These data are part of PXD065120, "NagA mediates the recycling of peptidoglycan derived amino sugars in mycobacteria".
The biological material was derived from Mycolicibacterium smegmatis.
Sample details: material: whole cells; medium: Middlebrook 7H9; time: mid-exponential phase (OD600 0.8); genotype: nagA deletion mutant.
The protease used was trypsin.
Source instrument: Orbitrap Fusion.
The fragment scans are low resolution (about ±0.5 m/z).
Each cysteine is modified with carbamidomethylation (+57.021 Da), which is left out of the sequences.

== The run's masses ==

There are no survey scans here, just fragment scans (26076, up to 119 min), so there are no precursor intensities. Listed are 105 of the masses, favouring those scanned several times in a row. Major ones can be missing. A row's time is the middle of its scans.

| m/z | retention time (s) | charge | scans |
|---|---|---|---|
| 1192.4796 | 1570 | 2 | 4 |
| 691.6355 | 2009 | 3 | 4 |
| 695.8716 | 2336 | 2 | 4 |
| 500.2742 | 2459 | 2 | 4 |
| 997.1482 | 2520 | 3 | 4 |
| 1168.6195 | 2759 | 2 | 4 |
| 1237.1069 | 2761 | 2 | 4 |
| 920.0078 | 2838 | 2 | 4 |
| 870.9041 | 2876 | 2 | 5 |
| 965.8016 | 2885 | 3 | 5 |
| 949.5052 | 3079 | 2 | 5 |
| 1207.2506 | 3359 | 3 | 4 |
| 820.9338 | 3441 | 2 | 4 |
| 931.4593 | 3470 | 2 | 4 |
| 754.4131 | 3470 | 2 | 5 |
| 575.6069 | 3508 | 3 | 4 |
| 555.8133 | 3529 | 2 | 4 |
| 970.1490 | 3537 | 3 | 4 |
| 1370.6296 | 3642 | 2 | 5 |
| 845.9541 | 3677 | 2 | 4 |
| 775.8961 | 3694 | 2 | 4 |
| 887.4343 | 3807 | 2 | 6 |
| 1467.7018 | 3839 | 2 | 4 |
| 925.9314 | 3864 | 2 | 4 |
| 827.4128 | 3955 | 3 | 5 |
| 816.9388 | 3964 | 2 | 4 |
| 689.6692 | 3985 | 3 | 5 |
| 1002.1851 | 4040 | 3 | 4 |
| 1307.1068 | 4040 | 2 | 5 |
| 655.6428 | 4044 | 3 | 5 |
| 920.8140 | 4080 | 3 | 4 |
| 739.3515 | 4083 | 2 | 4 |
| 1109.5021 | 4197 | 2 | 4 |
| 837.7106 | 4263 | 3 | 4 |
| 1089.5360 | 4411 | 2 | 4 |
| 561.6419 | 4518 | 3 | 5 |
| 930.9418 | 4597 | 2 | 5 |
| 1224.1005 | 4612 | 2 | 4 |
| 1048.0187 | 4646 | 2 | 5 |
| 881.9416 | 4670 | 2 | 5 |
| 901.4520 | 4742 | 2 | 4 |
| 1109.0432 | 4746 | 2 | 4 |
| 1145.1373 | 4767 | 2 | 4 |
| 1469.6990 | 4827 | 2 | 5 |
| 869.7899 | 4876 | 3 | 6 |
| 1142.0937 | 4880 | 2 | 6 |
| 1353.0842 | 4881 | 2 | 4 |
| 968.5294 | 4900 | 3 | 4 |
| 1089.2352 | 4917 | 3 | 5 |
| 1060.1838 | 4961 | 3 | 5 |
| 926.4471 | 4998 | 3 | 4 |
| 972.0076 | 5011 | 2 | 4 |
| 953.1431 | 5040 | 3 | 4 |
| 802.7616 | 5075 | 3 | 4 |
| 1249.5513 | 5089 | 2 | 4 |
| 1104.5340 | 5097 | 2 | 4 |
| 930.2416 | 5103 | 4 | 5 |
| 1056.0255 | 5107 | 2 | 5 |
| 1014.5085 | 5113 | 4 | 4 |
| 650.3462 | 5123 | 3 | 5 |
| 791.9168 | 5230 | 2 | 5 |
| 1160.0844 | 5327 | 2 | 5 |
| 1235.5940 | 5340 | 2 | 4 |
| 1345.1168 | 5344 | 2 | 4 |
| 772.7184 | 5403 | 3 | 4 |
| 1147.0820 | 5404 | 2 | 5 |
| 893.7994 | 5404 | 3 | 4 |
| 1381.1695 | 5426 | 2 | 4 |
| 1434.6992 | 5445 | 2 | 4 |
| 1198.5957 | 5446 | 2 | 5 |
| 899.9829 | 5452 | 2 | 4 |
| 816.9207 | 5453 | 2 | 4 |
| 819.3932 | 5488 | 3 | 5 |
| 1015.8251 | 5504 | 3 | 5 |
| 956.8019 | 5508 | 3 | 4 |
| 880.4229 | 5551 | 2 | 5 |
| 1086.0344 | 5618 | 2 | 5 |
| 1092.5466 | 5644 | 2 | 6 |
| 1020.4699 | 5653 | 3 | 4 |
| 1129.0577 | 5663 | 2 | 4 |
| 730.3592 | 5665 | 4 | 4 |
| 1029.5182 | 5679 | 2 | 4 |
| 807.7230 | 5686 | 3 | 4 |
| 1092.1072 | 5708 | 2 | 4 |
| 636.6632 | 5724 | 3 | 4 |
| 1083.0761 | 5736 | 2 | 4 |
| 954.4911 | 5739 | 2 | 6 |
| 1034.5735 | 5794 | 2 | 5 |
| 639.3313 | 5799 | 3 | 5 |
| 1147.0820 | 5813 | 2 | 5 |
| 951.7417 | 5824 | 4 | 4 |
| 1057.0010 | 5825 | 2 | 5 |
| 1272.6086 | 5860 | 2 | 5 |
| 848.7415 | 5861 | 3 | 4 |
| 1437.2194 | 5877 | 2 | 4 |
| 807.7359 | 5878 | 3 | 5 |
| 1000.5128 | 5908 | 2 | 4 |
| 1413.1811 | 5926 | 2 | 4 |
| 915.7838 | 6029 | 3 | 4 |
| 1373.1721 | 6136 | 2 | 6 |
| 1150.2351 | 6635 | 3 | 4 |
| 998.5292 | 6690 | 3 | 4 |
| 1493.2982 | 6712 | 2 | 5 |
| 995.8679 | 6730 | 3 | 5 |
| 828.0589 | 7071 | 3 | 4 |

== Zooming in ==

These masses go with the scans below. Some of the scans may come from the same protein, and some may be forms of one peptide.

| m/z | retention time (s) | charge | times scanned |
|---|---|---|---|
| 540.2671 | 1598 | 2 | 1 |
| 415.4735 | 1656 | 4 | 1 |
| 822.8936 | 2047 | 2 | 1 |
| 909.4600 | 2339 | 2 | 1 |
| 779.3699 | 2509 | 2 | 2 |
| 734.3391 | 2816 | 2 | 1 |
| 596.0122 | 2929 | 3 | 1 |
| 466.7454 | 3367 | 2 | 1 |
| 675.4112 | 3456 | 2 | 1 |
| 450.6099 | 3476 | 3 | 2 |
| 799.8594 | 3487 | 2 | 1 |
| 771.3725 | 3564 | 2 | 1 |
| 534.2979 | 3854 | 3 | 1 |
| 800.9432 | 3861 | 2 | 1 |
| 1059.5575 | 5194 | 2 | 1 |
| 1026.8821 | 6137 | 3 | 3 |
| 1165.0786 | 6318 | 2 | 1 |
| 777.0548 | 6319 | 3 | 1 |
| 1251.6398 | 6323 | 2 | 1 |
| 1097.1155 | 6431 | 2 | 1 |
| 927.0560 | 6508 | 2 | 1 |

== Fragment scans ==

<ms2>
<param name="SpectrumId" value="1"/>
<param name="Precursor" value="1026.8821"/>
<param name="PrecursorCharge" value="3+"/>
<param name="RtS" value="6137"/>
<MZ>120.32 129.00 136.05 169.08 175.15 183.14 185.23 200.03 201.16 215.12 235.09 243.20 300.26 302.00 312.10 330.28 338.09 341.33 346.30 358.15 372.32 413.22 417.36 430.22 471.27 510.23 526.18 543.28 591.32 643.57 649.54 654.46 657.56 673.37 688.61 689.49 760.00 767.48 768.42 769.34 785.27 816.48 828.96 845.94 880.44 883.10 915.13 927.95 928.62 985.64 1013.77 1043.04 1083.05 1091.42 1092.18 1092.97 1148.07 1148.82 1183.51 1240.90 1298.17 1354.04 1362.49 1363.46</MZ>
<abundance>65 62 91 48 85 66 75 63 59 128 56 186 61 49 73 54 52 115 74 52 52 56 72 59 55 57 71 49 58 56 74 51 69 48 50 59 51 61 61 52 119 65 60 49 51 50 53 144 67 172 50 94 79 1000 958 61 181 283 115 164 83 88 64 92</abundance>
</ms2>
Sequence: EIIEDNAIPDDVTIQVLTQSRPELITR (90%)
From: 2-isopropylmalate synthase (leuA, I7GGA0)
Annotation:
175.15	y1
215.12	a2
243.20	b2
372.32	y3-NH3
785.27	b7
880.44	b8-H2O
927.95	y16²⁺
1043.04	y18²⁺
1091.42	y19²⁺
1148.07	y20²⁺
1183.51	y21²⁺
1298.17	y23²⁺
1354.04	y24-NH3²⁺
1362.49	y24²⁺

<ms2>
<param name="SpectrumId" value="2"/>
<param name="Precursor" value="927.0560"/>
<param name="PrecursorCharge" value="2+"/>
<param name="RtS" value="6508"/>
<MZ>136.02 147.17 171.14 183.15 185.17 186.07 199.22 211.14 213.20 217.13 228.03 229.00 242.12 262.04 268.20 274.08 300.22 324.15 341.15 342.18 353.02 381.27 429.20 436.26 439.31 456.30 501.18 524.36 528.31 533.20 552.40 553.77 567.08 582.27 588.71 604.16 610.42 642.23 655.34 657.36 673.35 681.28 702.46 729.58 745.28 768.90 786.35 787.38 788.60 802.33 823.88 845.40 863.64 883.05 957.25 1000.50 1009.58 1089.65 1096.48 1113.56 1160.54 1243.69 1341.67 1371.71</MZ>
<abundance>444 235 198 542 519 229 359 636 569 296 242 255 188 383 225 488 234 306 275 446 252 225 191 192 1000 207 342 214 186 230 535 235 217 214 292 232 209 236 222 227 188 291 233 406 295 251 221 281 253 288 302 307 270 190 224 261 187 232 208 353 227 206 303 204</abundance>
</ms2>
Sequence: VLVIGAGPIGLFAIQWAK (90%)
From: Oxidoreductase, zinc-binding dehydrogenase family protein (MSMEG_3094, A0QWX1)
Annotation:
147.17	y1
185.17	a2
213.20	b2
582.27	a7
610.42	b7
845.40	y7-H2O
863.64	y7
1243.69	y11
1371.71	y13

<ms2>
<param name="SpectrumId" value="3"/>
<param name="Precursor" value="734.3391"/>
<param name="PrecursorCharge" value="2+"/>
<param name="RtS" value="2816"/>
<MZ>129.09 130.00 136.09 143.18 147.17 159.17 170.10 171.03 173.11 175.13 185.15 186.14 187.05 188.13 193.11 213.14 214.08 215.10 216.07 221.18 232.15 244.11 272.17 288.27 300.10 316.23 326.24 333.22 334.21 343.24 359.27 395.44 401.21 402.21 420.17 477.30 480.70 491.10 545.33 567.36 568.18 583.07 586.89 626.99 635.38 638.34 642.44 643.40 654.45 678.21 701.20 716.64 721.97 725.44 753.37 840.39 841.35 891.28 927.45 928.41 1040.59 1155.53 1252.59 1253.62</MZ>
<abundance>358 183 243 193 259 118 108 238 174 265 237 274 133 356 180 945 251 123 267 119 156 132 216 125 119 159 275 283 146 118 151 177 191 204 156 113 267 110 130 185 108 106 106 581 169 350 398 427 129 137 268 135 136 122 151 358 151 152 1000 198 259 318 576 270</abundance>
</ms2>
Sequence: NTPDISSDAFSTGR (99%)
From: 2-isopropylmalate synthase (leuA, I7GGA0)
Annotation:
175.13	y1
188.13	a2
216.07	b2
232.15	y2
333.22	y3
402.21	y4-H2O
420.17	y4
567.36	y5
626.99	y12²⁺
638.34	y6
725.44	precursor-H2O²⁺
753.37	y7
840.39	y8
841.35	y8 iso1
927.45	y9
928.41	y9 iso1
1040.59	y10
1155.53	y11
1252.59	y12
1253.62	y12 iso1

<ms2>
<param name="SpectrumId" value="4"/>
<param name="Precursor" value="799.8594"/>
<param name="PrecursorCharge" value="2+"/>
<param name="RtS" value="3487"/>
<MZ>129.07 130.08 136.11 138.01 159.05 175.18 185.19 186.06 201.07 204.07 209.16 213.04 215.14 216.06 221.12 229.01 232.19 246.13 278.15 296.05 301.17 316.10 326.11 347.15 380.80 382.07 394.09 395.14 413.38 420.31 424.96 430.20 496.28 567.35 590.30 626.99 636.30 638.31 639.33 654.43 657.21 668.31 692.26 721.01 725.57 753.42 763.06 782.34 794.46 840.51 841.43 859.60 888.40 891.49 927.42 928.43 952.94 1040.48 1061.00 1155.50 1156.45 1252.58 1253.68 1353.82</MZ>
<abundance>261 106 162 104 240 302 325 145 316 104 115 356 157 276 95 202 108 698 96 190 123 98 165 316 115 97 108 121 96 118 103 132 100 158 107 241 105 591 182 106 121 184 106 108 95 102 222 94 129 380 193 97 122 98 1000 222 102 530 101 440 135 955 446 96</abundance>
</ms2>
Against scan 3, this peptide measures about 131.04 Da heavier. The peaks in common include that scan's y6, y7, y8, y9, y10, y11, y12 and y12²⁺. Shifted by that mass: scan 3's b2 to 347.15 (b3 here).
Sequence: MNTPDISSDAFSTGR (99%)
From: 2-isopropylmalate synthase (leuA, I7GGA0)
Annotation:
175.18	y1
215.14	y2-NH3
229.01	b2-NH3
232.19	y2
246.13	b2
347.15	b3
420.31	y4
567.35	y5
626.99	y12²⁺
638.31	y6
639.33	y6 iso1
753.42	y7
840.51	y8
841.43	y8 iso1
927.42	y9
928.43	y9 iso1
1040.48	y10
1155.50	y11
1156.45	y11 iso1
1252.58	y12
1253.68	y12 iso1

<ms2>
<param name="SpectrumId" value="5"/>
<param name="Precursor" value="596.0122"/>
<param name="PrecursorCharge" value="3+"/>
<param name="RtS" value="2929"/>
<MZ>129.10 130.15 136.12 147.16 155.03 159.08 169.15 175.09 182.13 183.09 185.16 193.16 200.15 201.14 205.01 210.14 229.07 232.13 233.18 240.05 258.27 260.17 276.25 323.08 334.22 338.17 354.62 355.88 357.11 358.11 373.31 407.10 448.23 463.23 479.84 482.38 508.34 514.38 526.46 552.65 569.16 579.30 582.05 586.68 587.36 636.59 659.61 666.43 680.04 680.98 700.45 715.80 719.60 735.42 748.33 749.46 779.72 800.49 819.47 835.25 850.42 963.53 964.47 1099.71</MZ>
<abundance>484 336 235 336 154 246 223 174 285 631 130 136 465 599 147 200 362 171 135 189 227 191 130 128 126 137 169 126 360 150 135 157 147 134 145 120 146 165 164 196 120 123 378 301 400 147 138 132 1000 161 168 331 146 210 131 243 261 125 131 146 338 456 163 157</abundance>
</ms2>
Sequence: VEQAPVPRPGPGEVLLK (99%)
From: Oxidoreductase, zinc-binding dehydrogenase family protein (MSMEG_3094, A0QWX1)
Annotation:
129.10	y1-H2O
147.16	y1
201.14	a2
229.07	b2
260.17	y2
357.11	b3
373.31	y3
407.10	y8²⁺
582.05	y11²⁺
680.04	y13²⁺
715.80	y14²⁺
779.72	y15²⁺

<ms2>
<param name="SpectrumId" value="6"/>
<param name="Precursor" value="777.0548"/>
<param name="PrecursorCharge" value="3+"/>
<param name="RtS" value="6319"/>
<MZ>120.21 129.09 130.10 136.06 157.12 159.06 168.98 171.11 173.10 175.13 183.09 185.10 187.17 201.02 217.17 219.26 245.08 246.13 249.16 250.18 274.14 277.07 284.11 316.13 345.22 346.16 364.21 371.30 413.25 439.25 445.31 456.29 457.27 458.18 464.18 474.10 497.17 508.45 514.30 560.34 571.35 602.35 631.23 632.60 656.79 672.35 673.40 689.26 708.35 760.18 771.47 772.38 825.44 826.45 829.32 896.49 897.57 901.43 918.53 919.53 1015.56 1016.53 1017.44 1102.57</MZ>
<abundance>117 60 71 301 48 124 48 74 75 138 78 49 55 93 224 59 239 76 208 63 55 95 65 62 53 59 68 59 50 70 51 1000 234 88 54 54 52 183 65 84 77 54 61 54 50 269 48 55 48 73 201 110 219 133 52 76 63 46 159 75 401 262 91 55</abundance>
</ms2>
Sequence: LYSWAEASSFATPFVTDPALR (90%)
From: Phosphoserine aminotransferase (serC, A0R429)
Annotation:
120.21	imm F
136.06	imm Y
157.12	y1-H2O
159.06	imm W
175.13	y1
249.16	a2
277.07	b2
346.16	b3-H2O
364.21	b3
439.25	y4-NH3
456.29	y4
457.27	y4 iso1
508.45	y9²⁺
571.35	y5
672.35	y6
673.40	y6 iso1
771.47	y7
772.38	y7 iso1
918.53	y8
919.53	y8 iso1
1015.56	y9
1016.53	y9 iso1

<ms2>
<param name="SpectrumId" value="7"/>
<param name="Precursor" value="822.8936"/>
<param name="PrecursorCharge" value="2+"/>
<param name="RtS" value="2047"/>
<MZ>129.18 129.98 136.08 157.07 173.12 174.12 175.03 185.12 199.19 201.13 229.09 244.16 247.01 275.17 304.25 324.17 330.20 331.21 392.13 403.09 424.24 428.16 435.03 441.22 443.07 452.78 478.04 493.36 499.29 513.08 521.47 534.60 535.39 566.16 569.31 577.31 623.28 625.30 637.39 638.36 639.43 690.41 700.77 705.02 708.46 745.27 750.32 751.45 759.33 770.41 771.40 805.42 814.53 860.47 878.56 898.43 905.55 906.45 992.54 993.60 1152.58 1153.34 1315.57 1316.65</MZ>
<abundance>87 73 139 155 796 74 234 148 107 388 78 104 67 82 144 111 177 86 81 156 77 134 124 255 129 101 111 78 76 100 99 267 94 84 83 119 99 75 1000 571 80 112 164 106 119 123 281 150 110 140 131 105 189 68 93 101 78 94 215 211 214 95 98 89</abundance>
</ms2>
Sequence: TVEYCNQLPVHER (99%)
From: 2-isopropylmalate synthase (leuA, I7GGA0)
Annotation:
136.08	imm Y
157.07	y1-H2O
173.12	a2
175.03	y1
201.13	b2
304.25	y2
330.20	b3
424.24	y3-NH3
441.22	y3
493.36	b4
625.30	a5
637.39	y5
750.32	b6-NH3 or y6
860.47	y7-H2O
878.56	y7
992.54	y8
1152.58	y9
1315.57	y10
1316.65	y10 iso1

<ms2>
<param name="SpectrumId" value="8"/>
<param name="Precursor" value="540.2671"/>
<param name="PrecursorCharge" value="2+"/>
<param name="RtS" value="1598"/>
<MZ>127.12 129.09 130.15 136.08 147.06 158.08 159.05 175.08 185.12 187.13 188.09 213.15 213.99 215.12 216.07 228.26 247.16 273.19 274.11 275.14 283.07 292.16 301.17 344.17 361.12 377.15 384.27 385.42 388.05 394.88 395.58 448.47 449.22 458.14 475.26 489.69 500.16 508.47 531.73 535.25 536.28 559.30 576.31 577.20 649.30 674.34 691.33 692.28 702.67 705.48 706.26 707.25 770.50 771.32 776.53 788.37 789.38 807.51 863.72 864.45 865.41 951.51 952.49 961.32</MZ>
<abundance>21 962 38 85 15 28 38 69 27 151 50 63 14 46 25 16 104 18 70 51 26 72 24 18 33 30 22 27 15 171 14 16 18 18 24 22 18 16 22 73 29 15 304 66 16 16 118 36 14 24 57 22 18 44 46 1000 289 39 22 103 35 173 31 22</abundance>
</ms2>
Sequence: KYPDTNWR (99%)
From: 2-isopropylmalate synthase (leuA, I7GGA0)
Annotation:
136.08	imm Y
158.08	y1-NH3
159.05	imm W
175.08	y1
274.11	b2-H2O
292.16	b2
361.12	y2
394.88	y6²⁺
475.26	y3
576.31	y4
577.20	y4 iso1
691.33	y5
692.28	y5 iso1
771.32	y6-NH3
788.37	y6
789.38	y6 iso1
951.51	y7
952.49	y7 iso1

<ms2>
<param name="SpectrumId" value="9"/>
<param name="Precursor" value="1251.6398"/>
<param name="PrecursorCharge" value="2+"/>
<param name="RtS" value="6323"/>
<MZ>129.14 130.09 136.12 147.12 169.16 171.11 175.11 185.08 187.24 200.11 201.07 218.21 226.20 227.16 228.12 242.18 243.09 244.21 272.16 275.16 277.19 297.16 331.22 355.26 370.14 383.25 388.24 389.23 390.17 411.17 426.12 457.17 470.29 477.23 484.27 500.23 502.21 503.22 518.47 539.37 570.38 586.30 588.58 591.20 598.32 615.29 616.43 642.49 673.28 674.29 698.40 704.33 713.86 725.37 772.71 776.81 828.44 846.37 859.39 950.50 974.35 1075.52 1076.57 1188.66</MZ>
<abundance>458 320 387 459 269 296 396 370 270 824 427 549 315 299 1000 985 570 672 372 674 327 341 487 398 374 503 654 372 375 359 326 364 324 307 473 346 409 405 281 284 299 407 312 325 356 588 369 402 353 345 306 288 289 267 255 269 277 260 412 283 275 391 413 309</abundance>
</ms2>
Sequence: LQIEFSQVIQQITDGEGGEVSPK (99%)
From: 2-isopropylmalate synthase (leuA, I7GGA0)
Annotation:
129.14	y1-H2O
147.12	y1
226.20	y2-H2O
242.18	b2
244.21	y2
331.22	y3
355.26	b3
484.27	b4
673.28	y7
713.86	y14-H2O²⁺
828.44	b7-H2O
846.37	b7
859.39	y9
974.35	y10
1075.52	y11
1188.66	y12

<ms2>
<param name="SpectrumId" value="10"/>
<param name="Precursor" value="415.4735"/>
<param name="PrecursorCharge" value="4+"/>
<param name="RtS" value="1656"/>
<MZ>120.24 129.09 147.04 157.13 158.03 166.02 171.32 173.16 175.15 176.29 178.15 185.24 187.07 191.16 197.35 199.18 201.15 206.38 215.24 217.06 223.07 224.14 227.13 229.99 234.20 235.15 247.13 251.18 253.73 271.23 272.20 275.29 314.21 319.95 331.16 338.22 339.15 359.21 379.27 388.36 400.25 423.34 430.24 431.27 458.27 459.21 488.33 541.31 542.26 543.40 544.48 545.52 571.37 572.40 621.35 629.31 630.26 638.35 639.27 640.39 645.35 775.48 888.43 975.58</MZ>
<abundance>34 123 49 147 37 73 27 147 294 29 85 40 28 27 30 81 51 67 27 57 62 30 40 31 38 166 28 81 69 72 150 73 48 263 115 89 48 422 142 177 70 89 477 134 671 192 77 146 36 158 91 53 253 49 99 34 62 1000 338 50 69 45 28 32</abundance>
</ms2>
Sequence: RDSVILSLHPHNDR (99%)
From: 2-isopropylmalate synthase (leuA, I7GGA0)
Annotation:
129.09	a1
157.13	y1-H2O
175.15	y1
271.23	y4²⁺
272.20	b2
319.95	y5²⁺ or y8-H2O³⁺
331.16	a3
359.21	b3
388.36	y6²⁺
430.24	a4
458.27	b4
459.21	b4 iso1
488.33	y8²⁺
541.31	y4
542.26	y4 iso1
543.40	a5
571.37	b5
572.40	b5 iso1
621.35	y5-NH3
638.35	y5
639.27	y5 iso1
775.48	y6
888.43	y7
975.58	y8

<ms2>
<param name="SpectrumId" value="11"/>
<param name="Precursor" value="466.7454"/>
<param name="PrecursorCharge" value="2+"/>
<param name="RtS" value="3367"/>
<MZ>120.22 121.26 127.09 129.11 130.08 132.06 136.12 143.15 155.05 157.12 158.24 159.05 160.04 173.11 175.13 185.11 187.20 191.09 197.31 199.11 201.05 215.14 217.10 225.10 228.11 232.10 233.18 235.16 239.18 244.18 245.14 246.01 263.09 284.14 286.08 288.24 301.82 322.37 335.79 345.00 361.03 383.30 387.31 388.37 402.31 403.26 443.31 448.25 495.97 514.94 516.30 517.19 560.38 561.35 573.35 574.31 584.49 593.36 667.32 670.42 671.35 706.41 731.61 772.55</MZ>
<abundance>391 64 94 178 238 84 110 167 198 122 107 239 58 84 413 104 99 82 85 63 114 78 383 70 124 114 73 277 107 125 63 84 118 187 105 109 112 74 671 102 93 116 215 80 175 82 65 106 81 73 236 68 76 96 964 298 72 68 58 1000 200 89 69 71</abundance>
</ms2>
Sequence: FDPGEVLR (99%)
From: Fatty-acid-CoA ligase FadD8 (fadD8, I7G308)
Annotation:
157.12	y1-H2O
175.13	y1
235.16	a2
263.09	b2
288.24	y2
335.79	y6²⁺
387.31	y3
388.37	y3 iso1
516.30	y4
517.19	y4 iso1
573.35	y5
574.31	y5 iso1
670.42	y6
671.35	y6 iso1

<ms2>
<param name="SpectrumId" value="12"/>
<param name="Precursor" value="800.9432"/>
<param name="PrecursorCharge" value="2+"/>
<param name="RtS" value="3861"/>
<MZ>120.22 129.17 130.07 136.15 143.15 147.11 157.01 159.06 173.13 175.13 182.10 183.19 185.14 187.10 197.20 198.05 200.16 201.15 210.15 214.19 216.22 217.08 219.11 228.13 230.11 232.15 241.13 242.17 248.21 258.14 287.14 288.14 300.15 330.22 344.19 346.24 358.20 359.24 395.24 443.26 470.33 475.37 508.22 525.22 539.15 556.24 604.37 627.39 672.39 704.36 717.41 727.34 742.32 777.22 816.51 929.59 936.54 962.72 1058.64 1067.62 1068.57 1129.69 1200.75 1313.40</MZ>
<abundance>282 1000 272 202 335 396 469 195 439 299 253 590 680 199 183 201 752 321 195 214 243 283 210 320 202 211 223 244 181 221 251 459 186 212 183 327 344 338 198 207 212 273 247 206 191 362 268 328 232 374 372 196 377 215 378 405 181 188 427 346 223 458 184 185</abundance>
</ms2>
Sequence: IATDAAELVLEEAKK (99%)
From: 2-isopropylmalate synthase (leuA, I7GGA0)
Annotation:
129.17	y1-H2O
147.11	y1
157.01	a2
185.14	b2
258.14	a3 or y2-NH3
346.24	y3
475.37	y4
525.22	b6-H2O
604.37	y5
672.39	b7
717.41	y6
816.51	y7
929.59	y8
1058.64	y9
1129.69	y10
1200.75	y11

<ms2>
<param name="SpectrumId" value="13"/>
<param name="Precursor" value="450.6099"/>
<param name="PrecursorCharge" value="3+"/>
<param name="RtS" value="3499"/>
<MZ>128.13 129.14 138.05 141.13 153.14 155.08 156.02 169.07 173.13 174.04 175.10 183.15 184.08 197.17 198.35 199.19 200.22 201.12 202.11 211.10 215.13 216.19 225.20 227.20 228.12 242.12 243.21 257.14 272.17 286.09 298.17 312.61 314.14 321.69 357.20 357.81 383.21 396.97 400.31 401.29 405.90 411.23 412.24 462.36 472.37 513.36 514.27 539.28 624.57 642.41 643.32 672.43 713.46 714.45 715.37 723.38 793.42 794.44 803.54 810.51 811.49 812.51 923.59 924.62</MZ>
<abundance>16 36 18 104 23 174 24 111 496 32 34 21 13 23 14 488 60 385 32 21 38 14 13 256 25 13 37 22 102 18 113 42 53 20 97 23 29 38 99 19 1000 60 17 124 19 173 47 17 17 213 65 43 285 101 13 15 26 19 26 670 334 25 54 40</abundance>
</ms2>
Sequence: AELIIPAELKPR (99%)
From: Phosphoserine aminotransferase (serC, A0R429)
Annotation:
173.13	a2
175.10	y1
183.15	b2-H2O
201.12	b2
272.17	y2
314.14	b3
357.20	y6²⁺
400.31	y3
401.29	y3 iso1
405.90	y7²⁺
462.36	y8²⁺
513.36	y4
514.27	y4 iso1
642.41	y5
643.32	y5 iso1
713.46	y6
714.45	y6 iso1
810.51	y7
811.49	y7 iso1
923.59	y8
924.62	y8 iso1

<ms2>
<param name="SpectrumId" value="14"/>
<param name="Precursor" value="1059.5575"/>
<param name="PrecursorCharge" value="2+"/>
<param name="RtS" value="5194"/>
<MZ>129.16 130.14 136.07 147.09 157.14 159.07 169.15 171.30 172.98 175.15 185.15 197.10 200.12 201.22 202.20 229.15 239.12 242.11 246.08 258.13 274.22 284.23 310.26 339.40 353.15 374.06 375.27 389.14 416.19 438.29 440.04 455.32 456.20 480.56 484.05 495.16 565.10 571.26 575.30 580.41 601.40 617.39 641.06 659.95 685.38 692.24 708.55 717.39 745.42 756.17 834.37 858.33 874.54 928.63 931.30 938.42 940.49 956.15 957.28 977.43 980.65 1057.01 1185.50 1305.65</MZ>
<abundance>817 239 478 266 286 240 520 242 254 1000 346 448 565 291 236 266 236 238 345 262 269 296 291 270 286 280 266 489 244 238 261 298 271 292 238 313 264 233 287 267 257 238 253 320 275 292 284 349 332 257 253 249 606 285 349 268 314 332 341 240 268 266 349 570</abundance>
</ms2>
Sequence: DKPVLFLGDTTLTGGELADR (90%)
From: Fatty-acid-CoA ligase FadD8 (fadD8, I7G308)
Annotation:
157.14	y1-H2O
175.15	y1
717.39	y7
1305.65	y13

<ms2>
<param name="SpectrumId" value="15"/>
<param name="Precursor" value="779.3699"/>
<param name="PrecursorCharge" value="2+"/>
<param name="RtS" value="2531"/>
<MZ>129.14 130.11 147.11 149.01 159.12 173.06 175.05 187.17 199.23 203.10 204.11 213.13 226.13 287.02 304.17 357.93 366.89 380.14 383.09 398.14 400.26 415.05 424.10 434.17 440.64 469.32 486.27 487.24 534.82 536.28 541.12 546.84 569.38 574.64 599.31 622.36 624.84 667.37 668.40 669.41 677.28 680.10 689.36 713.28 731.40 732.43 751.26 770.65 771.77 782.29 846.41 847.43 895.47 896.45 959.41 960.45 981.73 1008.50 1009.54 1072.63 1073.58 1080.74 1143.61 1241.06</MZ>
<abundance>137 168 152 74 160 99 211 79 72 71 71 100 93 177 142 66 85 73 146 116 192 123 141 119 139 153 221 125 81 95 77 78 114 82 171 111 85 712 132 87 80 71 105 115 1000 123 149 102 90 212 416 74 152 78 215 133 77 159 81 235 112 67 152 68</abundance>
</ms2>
Sequence: DGNQALIDPM[+15.9949]SPQR (99%)
From: 2-isopropylmalate synthase (leuA, I7GGA0)
Annotation:
173.06	b2
175.05	y1
287.02	b3
398.14	b4-NH3
400.26	y3
469.32	y4-H2O or b5-NH3
486.27	b5
599.31	b6
731.40	y6
732.43	y6 iso1
770.65	precursor-H2O²⁺
846.41	y7
847.43	y7 iso1
959.41	y8
960.45	y8 iso1
1072.63	y9
1073.58	y9 iso1
1143.61	y10

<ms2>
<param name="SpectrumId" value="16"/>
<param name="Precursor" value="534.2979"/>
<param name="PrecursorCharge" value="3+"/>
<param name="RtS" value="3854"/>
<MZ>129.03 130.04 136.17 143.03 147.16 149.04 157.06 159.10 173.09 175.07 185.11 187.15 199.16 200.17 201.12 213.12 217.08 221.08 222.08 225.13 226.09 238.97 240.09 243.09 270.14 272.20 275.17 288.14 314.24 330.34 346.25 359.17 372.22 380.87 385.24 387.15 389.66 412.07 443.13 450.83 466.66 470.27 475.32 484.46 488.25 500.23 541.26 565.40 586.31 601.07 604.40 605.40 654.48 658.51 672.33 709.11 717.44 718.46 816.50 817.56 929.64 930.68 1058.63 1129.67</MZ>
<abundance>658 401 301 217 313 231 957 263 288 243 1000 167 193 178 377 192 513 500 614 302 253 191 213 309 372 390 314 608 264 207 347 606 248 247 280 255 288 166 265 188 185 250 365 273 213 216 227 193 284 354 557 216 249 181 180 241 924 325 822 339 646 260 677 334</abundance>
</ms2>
Same neutral mass as scan 12, in a different charge state and at about the same time. Recurring here: scan 12's y3, y4, y5, y6, y7, y8, y9 and y10.
Sequence: IATDAAELVLEEAKK (99%)
From: 2-isopropylmalate synthase (leuA, I7GGA0)
Annotation:
147.16	y1
157.06	a2
185.11	b2
275.17	y2
346.25	y3
475.32	y4
565.40	y10²⁺
586.31	y5-H2O
601.07	y11²⁺
604.40	y5
605.40	y5 iso1
658.51	y12²⁺
672.33	b7
709.11	y13²⁺
717.44	y6
718.46	y6 iso1
816.50	y7
817.56	y7 iso1
929.64	y8
930.68	y8 iso1
1058.63	y9
1129.67	y10

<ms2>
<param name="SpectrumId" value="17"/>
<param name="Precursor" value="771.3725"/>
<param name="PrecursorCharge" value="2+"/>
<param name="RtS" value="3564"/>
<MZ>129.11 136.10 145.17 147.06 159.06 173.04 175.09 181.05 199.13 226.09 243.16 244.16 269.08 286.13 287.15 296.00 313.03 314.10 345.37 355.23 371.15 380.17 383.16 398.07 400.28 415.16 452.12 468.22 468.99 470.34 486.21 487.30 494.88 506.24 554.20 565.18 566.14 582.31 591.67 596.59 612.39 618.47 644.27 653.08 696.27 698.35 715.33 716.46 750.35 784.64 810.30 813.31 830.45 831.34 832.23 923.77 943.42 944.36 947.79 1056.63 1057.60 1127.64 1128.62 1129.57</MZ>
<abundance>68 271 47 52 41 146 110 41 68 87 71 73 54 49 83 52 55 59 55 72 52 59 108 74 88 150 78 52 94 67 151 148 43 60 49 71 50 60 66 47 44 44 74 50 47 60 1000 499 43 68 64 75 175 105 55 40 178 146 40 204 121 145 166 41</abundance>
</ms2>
Relative to scan 15, this peptide measures about 15.99 Da lighter. Recurring here: that scan's b2, b3, b5, y1 and y3. Moved by the same mass: scan 15's y6 to 715.33, y7 to 830.45, y8 to 943.42, y9 to 1056.63, y10 to 1127.64.
Sequence: DGNQALIDPMSPQR (99%)
From: 2-isopropylmalate synthase (leuA, I7GGA0)
Annotation:
145.17	a2
173.04	b2
175.09	y1
269.08	b3-H2O
286.13	y2-NH3
287.15	b3
383.16	y3-NH3
398.07	b4-NH3
400.28	y3
415.16	b4
468.22	b5-H2O
470.34	y4-NH3
486.21	b5
487.30	y4
582.31	b6-NH3
618.47	y5
698.35	y6-NH3
715.33	y6
716.46	y6 iso1
810.30	b8-NH3
813.31	y7-NH3
830.45	y7
831.34	y7 iso1
943.42	y8
1056.63	y9
1057.60	y9 iso1
1127.64	y10

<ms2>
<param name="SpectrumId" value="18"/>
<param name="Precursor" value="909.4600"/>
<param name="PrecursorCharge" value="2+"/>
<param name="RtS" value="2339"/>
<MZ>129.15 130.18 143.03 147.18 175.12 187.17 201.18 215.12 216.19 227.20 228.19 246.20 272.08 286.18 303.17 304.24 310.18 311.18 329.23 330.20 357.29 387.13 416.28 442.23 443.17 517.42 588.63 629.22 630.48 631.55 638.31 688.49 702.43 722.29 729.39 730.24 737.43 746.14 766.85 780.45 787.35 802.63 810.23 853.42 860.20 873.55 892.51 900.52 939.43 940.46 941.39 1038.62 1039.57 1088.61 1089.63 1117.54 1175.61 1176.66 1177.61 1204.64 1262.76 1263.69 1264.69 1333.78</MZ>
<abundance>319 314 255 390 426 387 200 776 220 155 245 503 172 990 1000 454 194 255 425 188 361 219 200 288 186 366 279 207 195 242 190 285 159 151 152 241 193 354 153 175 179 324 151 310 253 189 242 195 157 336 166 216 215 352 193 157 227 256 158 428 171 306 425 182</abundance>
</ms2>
Sequence: VDAAEEDGGTDKITAVVK (99%)
From: 2-isopropylmalate synthase (leuA, I7GGA0)
Annotation:
129.15	y1-H2O
147.18	y1
187.17	a2
215.12	b2
228.19	y2-H2O
246.20	y2
286.18	b3
329.23	a4
357.29	b4
416.28	y4
517.42	y5
630.48	y6
730.24	b7
737.43	b15²⁺
766.85	y15²⁺
787.35	b8
802.63	y16²⁺
860.20	y17²⁺
873.55	y8
900.52	precursor-H2O²⁺
1088.61	y11
1089.63	y11 iso1

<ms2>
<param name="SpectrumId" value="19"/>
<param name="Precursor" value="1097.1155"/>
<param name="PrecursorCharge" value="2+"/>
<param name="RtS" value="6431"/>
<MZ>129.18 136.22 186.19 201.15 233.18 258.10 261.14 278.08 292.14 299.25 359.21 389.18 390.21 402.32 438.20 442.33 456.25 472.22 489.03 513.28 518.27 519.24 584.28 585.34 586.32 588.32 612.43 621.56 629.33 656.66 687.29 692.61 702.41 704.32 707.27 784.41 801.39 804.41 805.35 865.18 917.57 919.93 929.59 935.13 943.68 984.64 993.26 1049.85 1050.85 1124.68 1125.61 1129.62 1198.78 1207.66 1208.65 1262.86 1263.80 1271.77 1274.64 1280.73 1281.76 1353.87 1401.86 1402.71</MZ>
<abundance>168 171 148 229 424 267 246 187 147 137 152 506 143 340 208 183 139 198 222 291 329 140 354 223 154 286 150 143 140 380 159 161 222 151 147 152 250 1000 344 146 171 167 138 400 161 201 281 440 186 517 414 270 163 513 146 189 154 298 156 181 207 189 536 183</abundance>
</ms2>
Sequence: LSSALLAADAGVPVLLAAAADAGR (90%)
From: Glutamate 5-kinase (proB, A0R148)
Annotation:
201.15	b2
359.21	b4
472.22	b5 or y5-NH3
612.43	y13²⁺
702.41	y8
1124.68	y12
1125.61	y12 iso1
1280.73	y14

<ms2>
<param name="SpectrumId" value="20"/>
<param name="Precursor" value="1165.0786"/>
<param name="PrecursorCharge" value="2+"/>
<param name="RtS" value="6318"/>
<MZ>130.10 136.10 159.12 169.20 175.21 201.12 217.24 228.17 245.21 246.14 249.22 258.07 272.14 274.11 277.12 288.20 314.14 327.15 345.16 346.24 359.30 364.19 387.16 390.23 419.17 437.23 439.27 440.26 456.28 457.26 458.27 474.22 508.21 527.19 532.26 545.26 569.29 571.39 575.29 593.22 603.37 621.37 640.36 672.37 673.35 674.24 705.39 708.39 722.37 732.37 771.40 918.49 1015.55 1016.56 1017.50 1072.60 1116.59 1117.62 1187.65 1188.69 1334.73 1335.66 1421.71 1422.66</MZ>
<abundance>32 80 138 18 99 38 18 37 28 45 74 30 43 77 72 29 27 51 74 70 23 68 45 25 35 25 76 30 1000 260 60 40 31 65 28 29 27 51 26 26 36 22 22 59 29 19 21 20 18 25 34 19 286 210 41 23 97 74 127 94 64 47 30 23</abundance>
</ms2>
The same neutral mass as scan 6, at another charge and at about the same time. Recurring here: scan 6's b3, y1, y4, y5, y6, y7, y8 and y9.
Sequence: LYSWAEASSFATPFVTDPALR (99%)
From: Phosphoserine aminotransferase (serC, A0R429)
Annotation:
136.10	imm Y
159.12	imm W
175.21	y1
249.22	a2
277.12	b2
288.20	y2
359.30	y3
364.19	b3
439.27	y4-NH3
440.26	y4-NH3 iso1
456.28	y4
457.26	y4 iso1
532.26	b4-H2O
571.39	y5
593.22	a5
603.37	b5-H2O
621.37	b5
672.37	y6
673.35	y6 iso1
722.37	a6
732.37	b6-H2O
771.40	y7
918.49	y8
1015.55	y9
1016.56	y9 iso1
1116.59	y10
1117.62	y10 iso1
1187.65	y11
1188.69	y11 iso1
1334.73	y12
1335.66	y12 iso1
1421.71	y13
1422.66	y13 iso1

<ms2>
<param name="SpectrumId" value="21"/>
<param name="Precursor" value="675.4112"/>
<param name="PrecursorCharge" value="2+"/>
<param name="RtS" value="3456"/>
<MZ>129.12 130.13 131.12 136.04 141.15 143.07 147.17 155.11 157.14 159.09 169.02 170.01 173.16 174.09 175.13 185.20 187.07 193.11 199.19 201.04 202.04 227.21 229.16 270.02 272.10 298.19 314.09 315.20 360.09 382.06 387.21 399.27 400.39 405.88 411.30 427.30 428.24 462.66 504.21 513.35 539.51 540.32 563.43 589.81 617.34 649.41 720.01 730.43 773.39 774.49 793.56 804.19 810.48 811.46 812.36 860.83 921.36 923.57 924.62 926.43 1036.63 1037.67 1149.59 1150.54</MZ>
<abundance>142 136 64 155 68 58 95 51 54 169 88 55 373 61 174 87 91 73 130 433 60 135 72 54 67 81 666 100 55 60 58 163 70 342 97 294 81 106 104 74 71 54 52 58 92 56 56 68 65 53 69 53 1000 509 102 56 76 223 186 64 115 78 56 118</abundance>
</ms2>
The same neutral mass as scan 13, in a different charge state. The peaks in common include that scan's b2, b3, y1, y2, y4, y7, y7²⁺ and y8.
Sequence: AELIIPAELKPR (99%)
From: Phosphoserine aminotransferase (serC, A0R429)
Annotation:
157.14	y1-H2O
173.16	a2
175.13	y1
201.04	b2
272.10	y2
314.09	b3
399.27	a4
405.88	y7²⁺
427.30	b4
428.24	b4 iso1
513.35	y4
810.48	y7
811.46	y7 iso1
923.57	y8
1036.63	y9
1037.67	y9 iso1
1149.59	y10

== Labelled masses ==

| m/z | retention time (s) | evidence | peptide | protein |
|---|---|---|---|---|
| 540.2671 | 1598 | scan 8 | KYPDTNWR | leuA |
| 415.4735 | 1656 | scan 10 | RDSVILSLHPHNDR | leuA |
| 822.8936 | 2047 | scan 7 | TVEYCNQLPVHER | leuA |
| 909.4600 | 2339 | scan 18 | VDAAEEDGGTDKITAVVK | leuA |
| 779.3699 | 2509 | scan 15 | DGNQALIDPM[+15.9949]SPQR | leuA |
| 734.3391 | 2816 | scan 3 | NTPDISSDAFSTGR | leuA |
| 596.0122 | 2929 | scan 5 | VEQAPVPRPGPGEVLLK | Oxidoreductase, zinc-binding dehydrogenase family protein (A0QWX1) |
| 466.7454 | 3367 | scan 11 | FDPGEVLR | fadD8 |
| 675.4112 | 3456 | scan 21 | AELIIPAELKPR | serC |
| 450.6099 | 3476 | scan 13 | AELIIPAELKPR | serC |
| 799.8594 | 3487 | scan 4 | MNTPDISSDAFSTGR | leuA |
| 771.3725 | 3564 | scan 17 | DGNQALIDPMSPQR | leuA |
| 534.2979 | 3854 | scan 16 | IATDAAELVLEEAKK | leuA |
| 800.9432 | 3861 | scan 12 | IATDAAELVLEEAKK | leuA |
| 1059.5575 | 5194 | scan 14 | DKPVLFLGDTTLTGGELADR | fadD8 |
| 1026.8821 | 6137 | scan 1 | EIIEDNAIPDDVTIQVLTQSRPELITR | leuA |
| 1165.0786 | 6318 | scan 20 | LYSWAEASSFATPFVTDPALR | serC |
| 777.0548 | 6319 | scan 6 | LYSWAEASSFATPFVTDPALR | serC |
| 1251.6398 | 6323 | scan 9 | LQIEFSQVIQQITDGEGGEVSPK | leuA |
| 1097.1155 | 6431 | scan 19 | LSSALLAADAGVPVLLAAAADAGR | proB |
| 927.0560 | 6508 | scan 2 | VLVIGAGPIGLFAIQWAK | Oxidoreductase, zinc-binding dehydrogenase family protein (A0QWX1) |

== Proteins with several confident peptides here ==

- Scans 1, 3, 4, 7, 8, 9, 10, 12, 15, 16, 17 and 18: 10 peptides of 2-isopropylmalate synthase (leuA, I7GGA0). These scans cover residues 1-15, 79-92, 125-151, 189-210, 275-288, 349-361, 451-473 and 497-514 of its 602 residues.
- Scans 2 and 5: 2 peptides of Oxidoreductase, zinc-binding dehydrogenase family protein (MSMEG_3094, A0QWX1). These scans cover residues 34-50 and 183-200 of its 363 residues.
- Scans 6, 13, 20 and 21: 2 peptides of Phosphoserine aminotransferase (serC, A0R429). These scans cover residues 2-13 and 282-302 of its 370 residues.
- Scans 11 and 14: 2 peptides of Fatty-acid-CoA ligase FadD8 (fadD8, I7G308). These scans cover residues 63-82 and 285-292 of its 571 residues.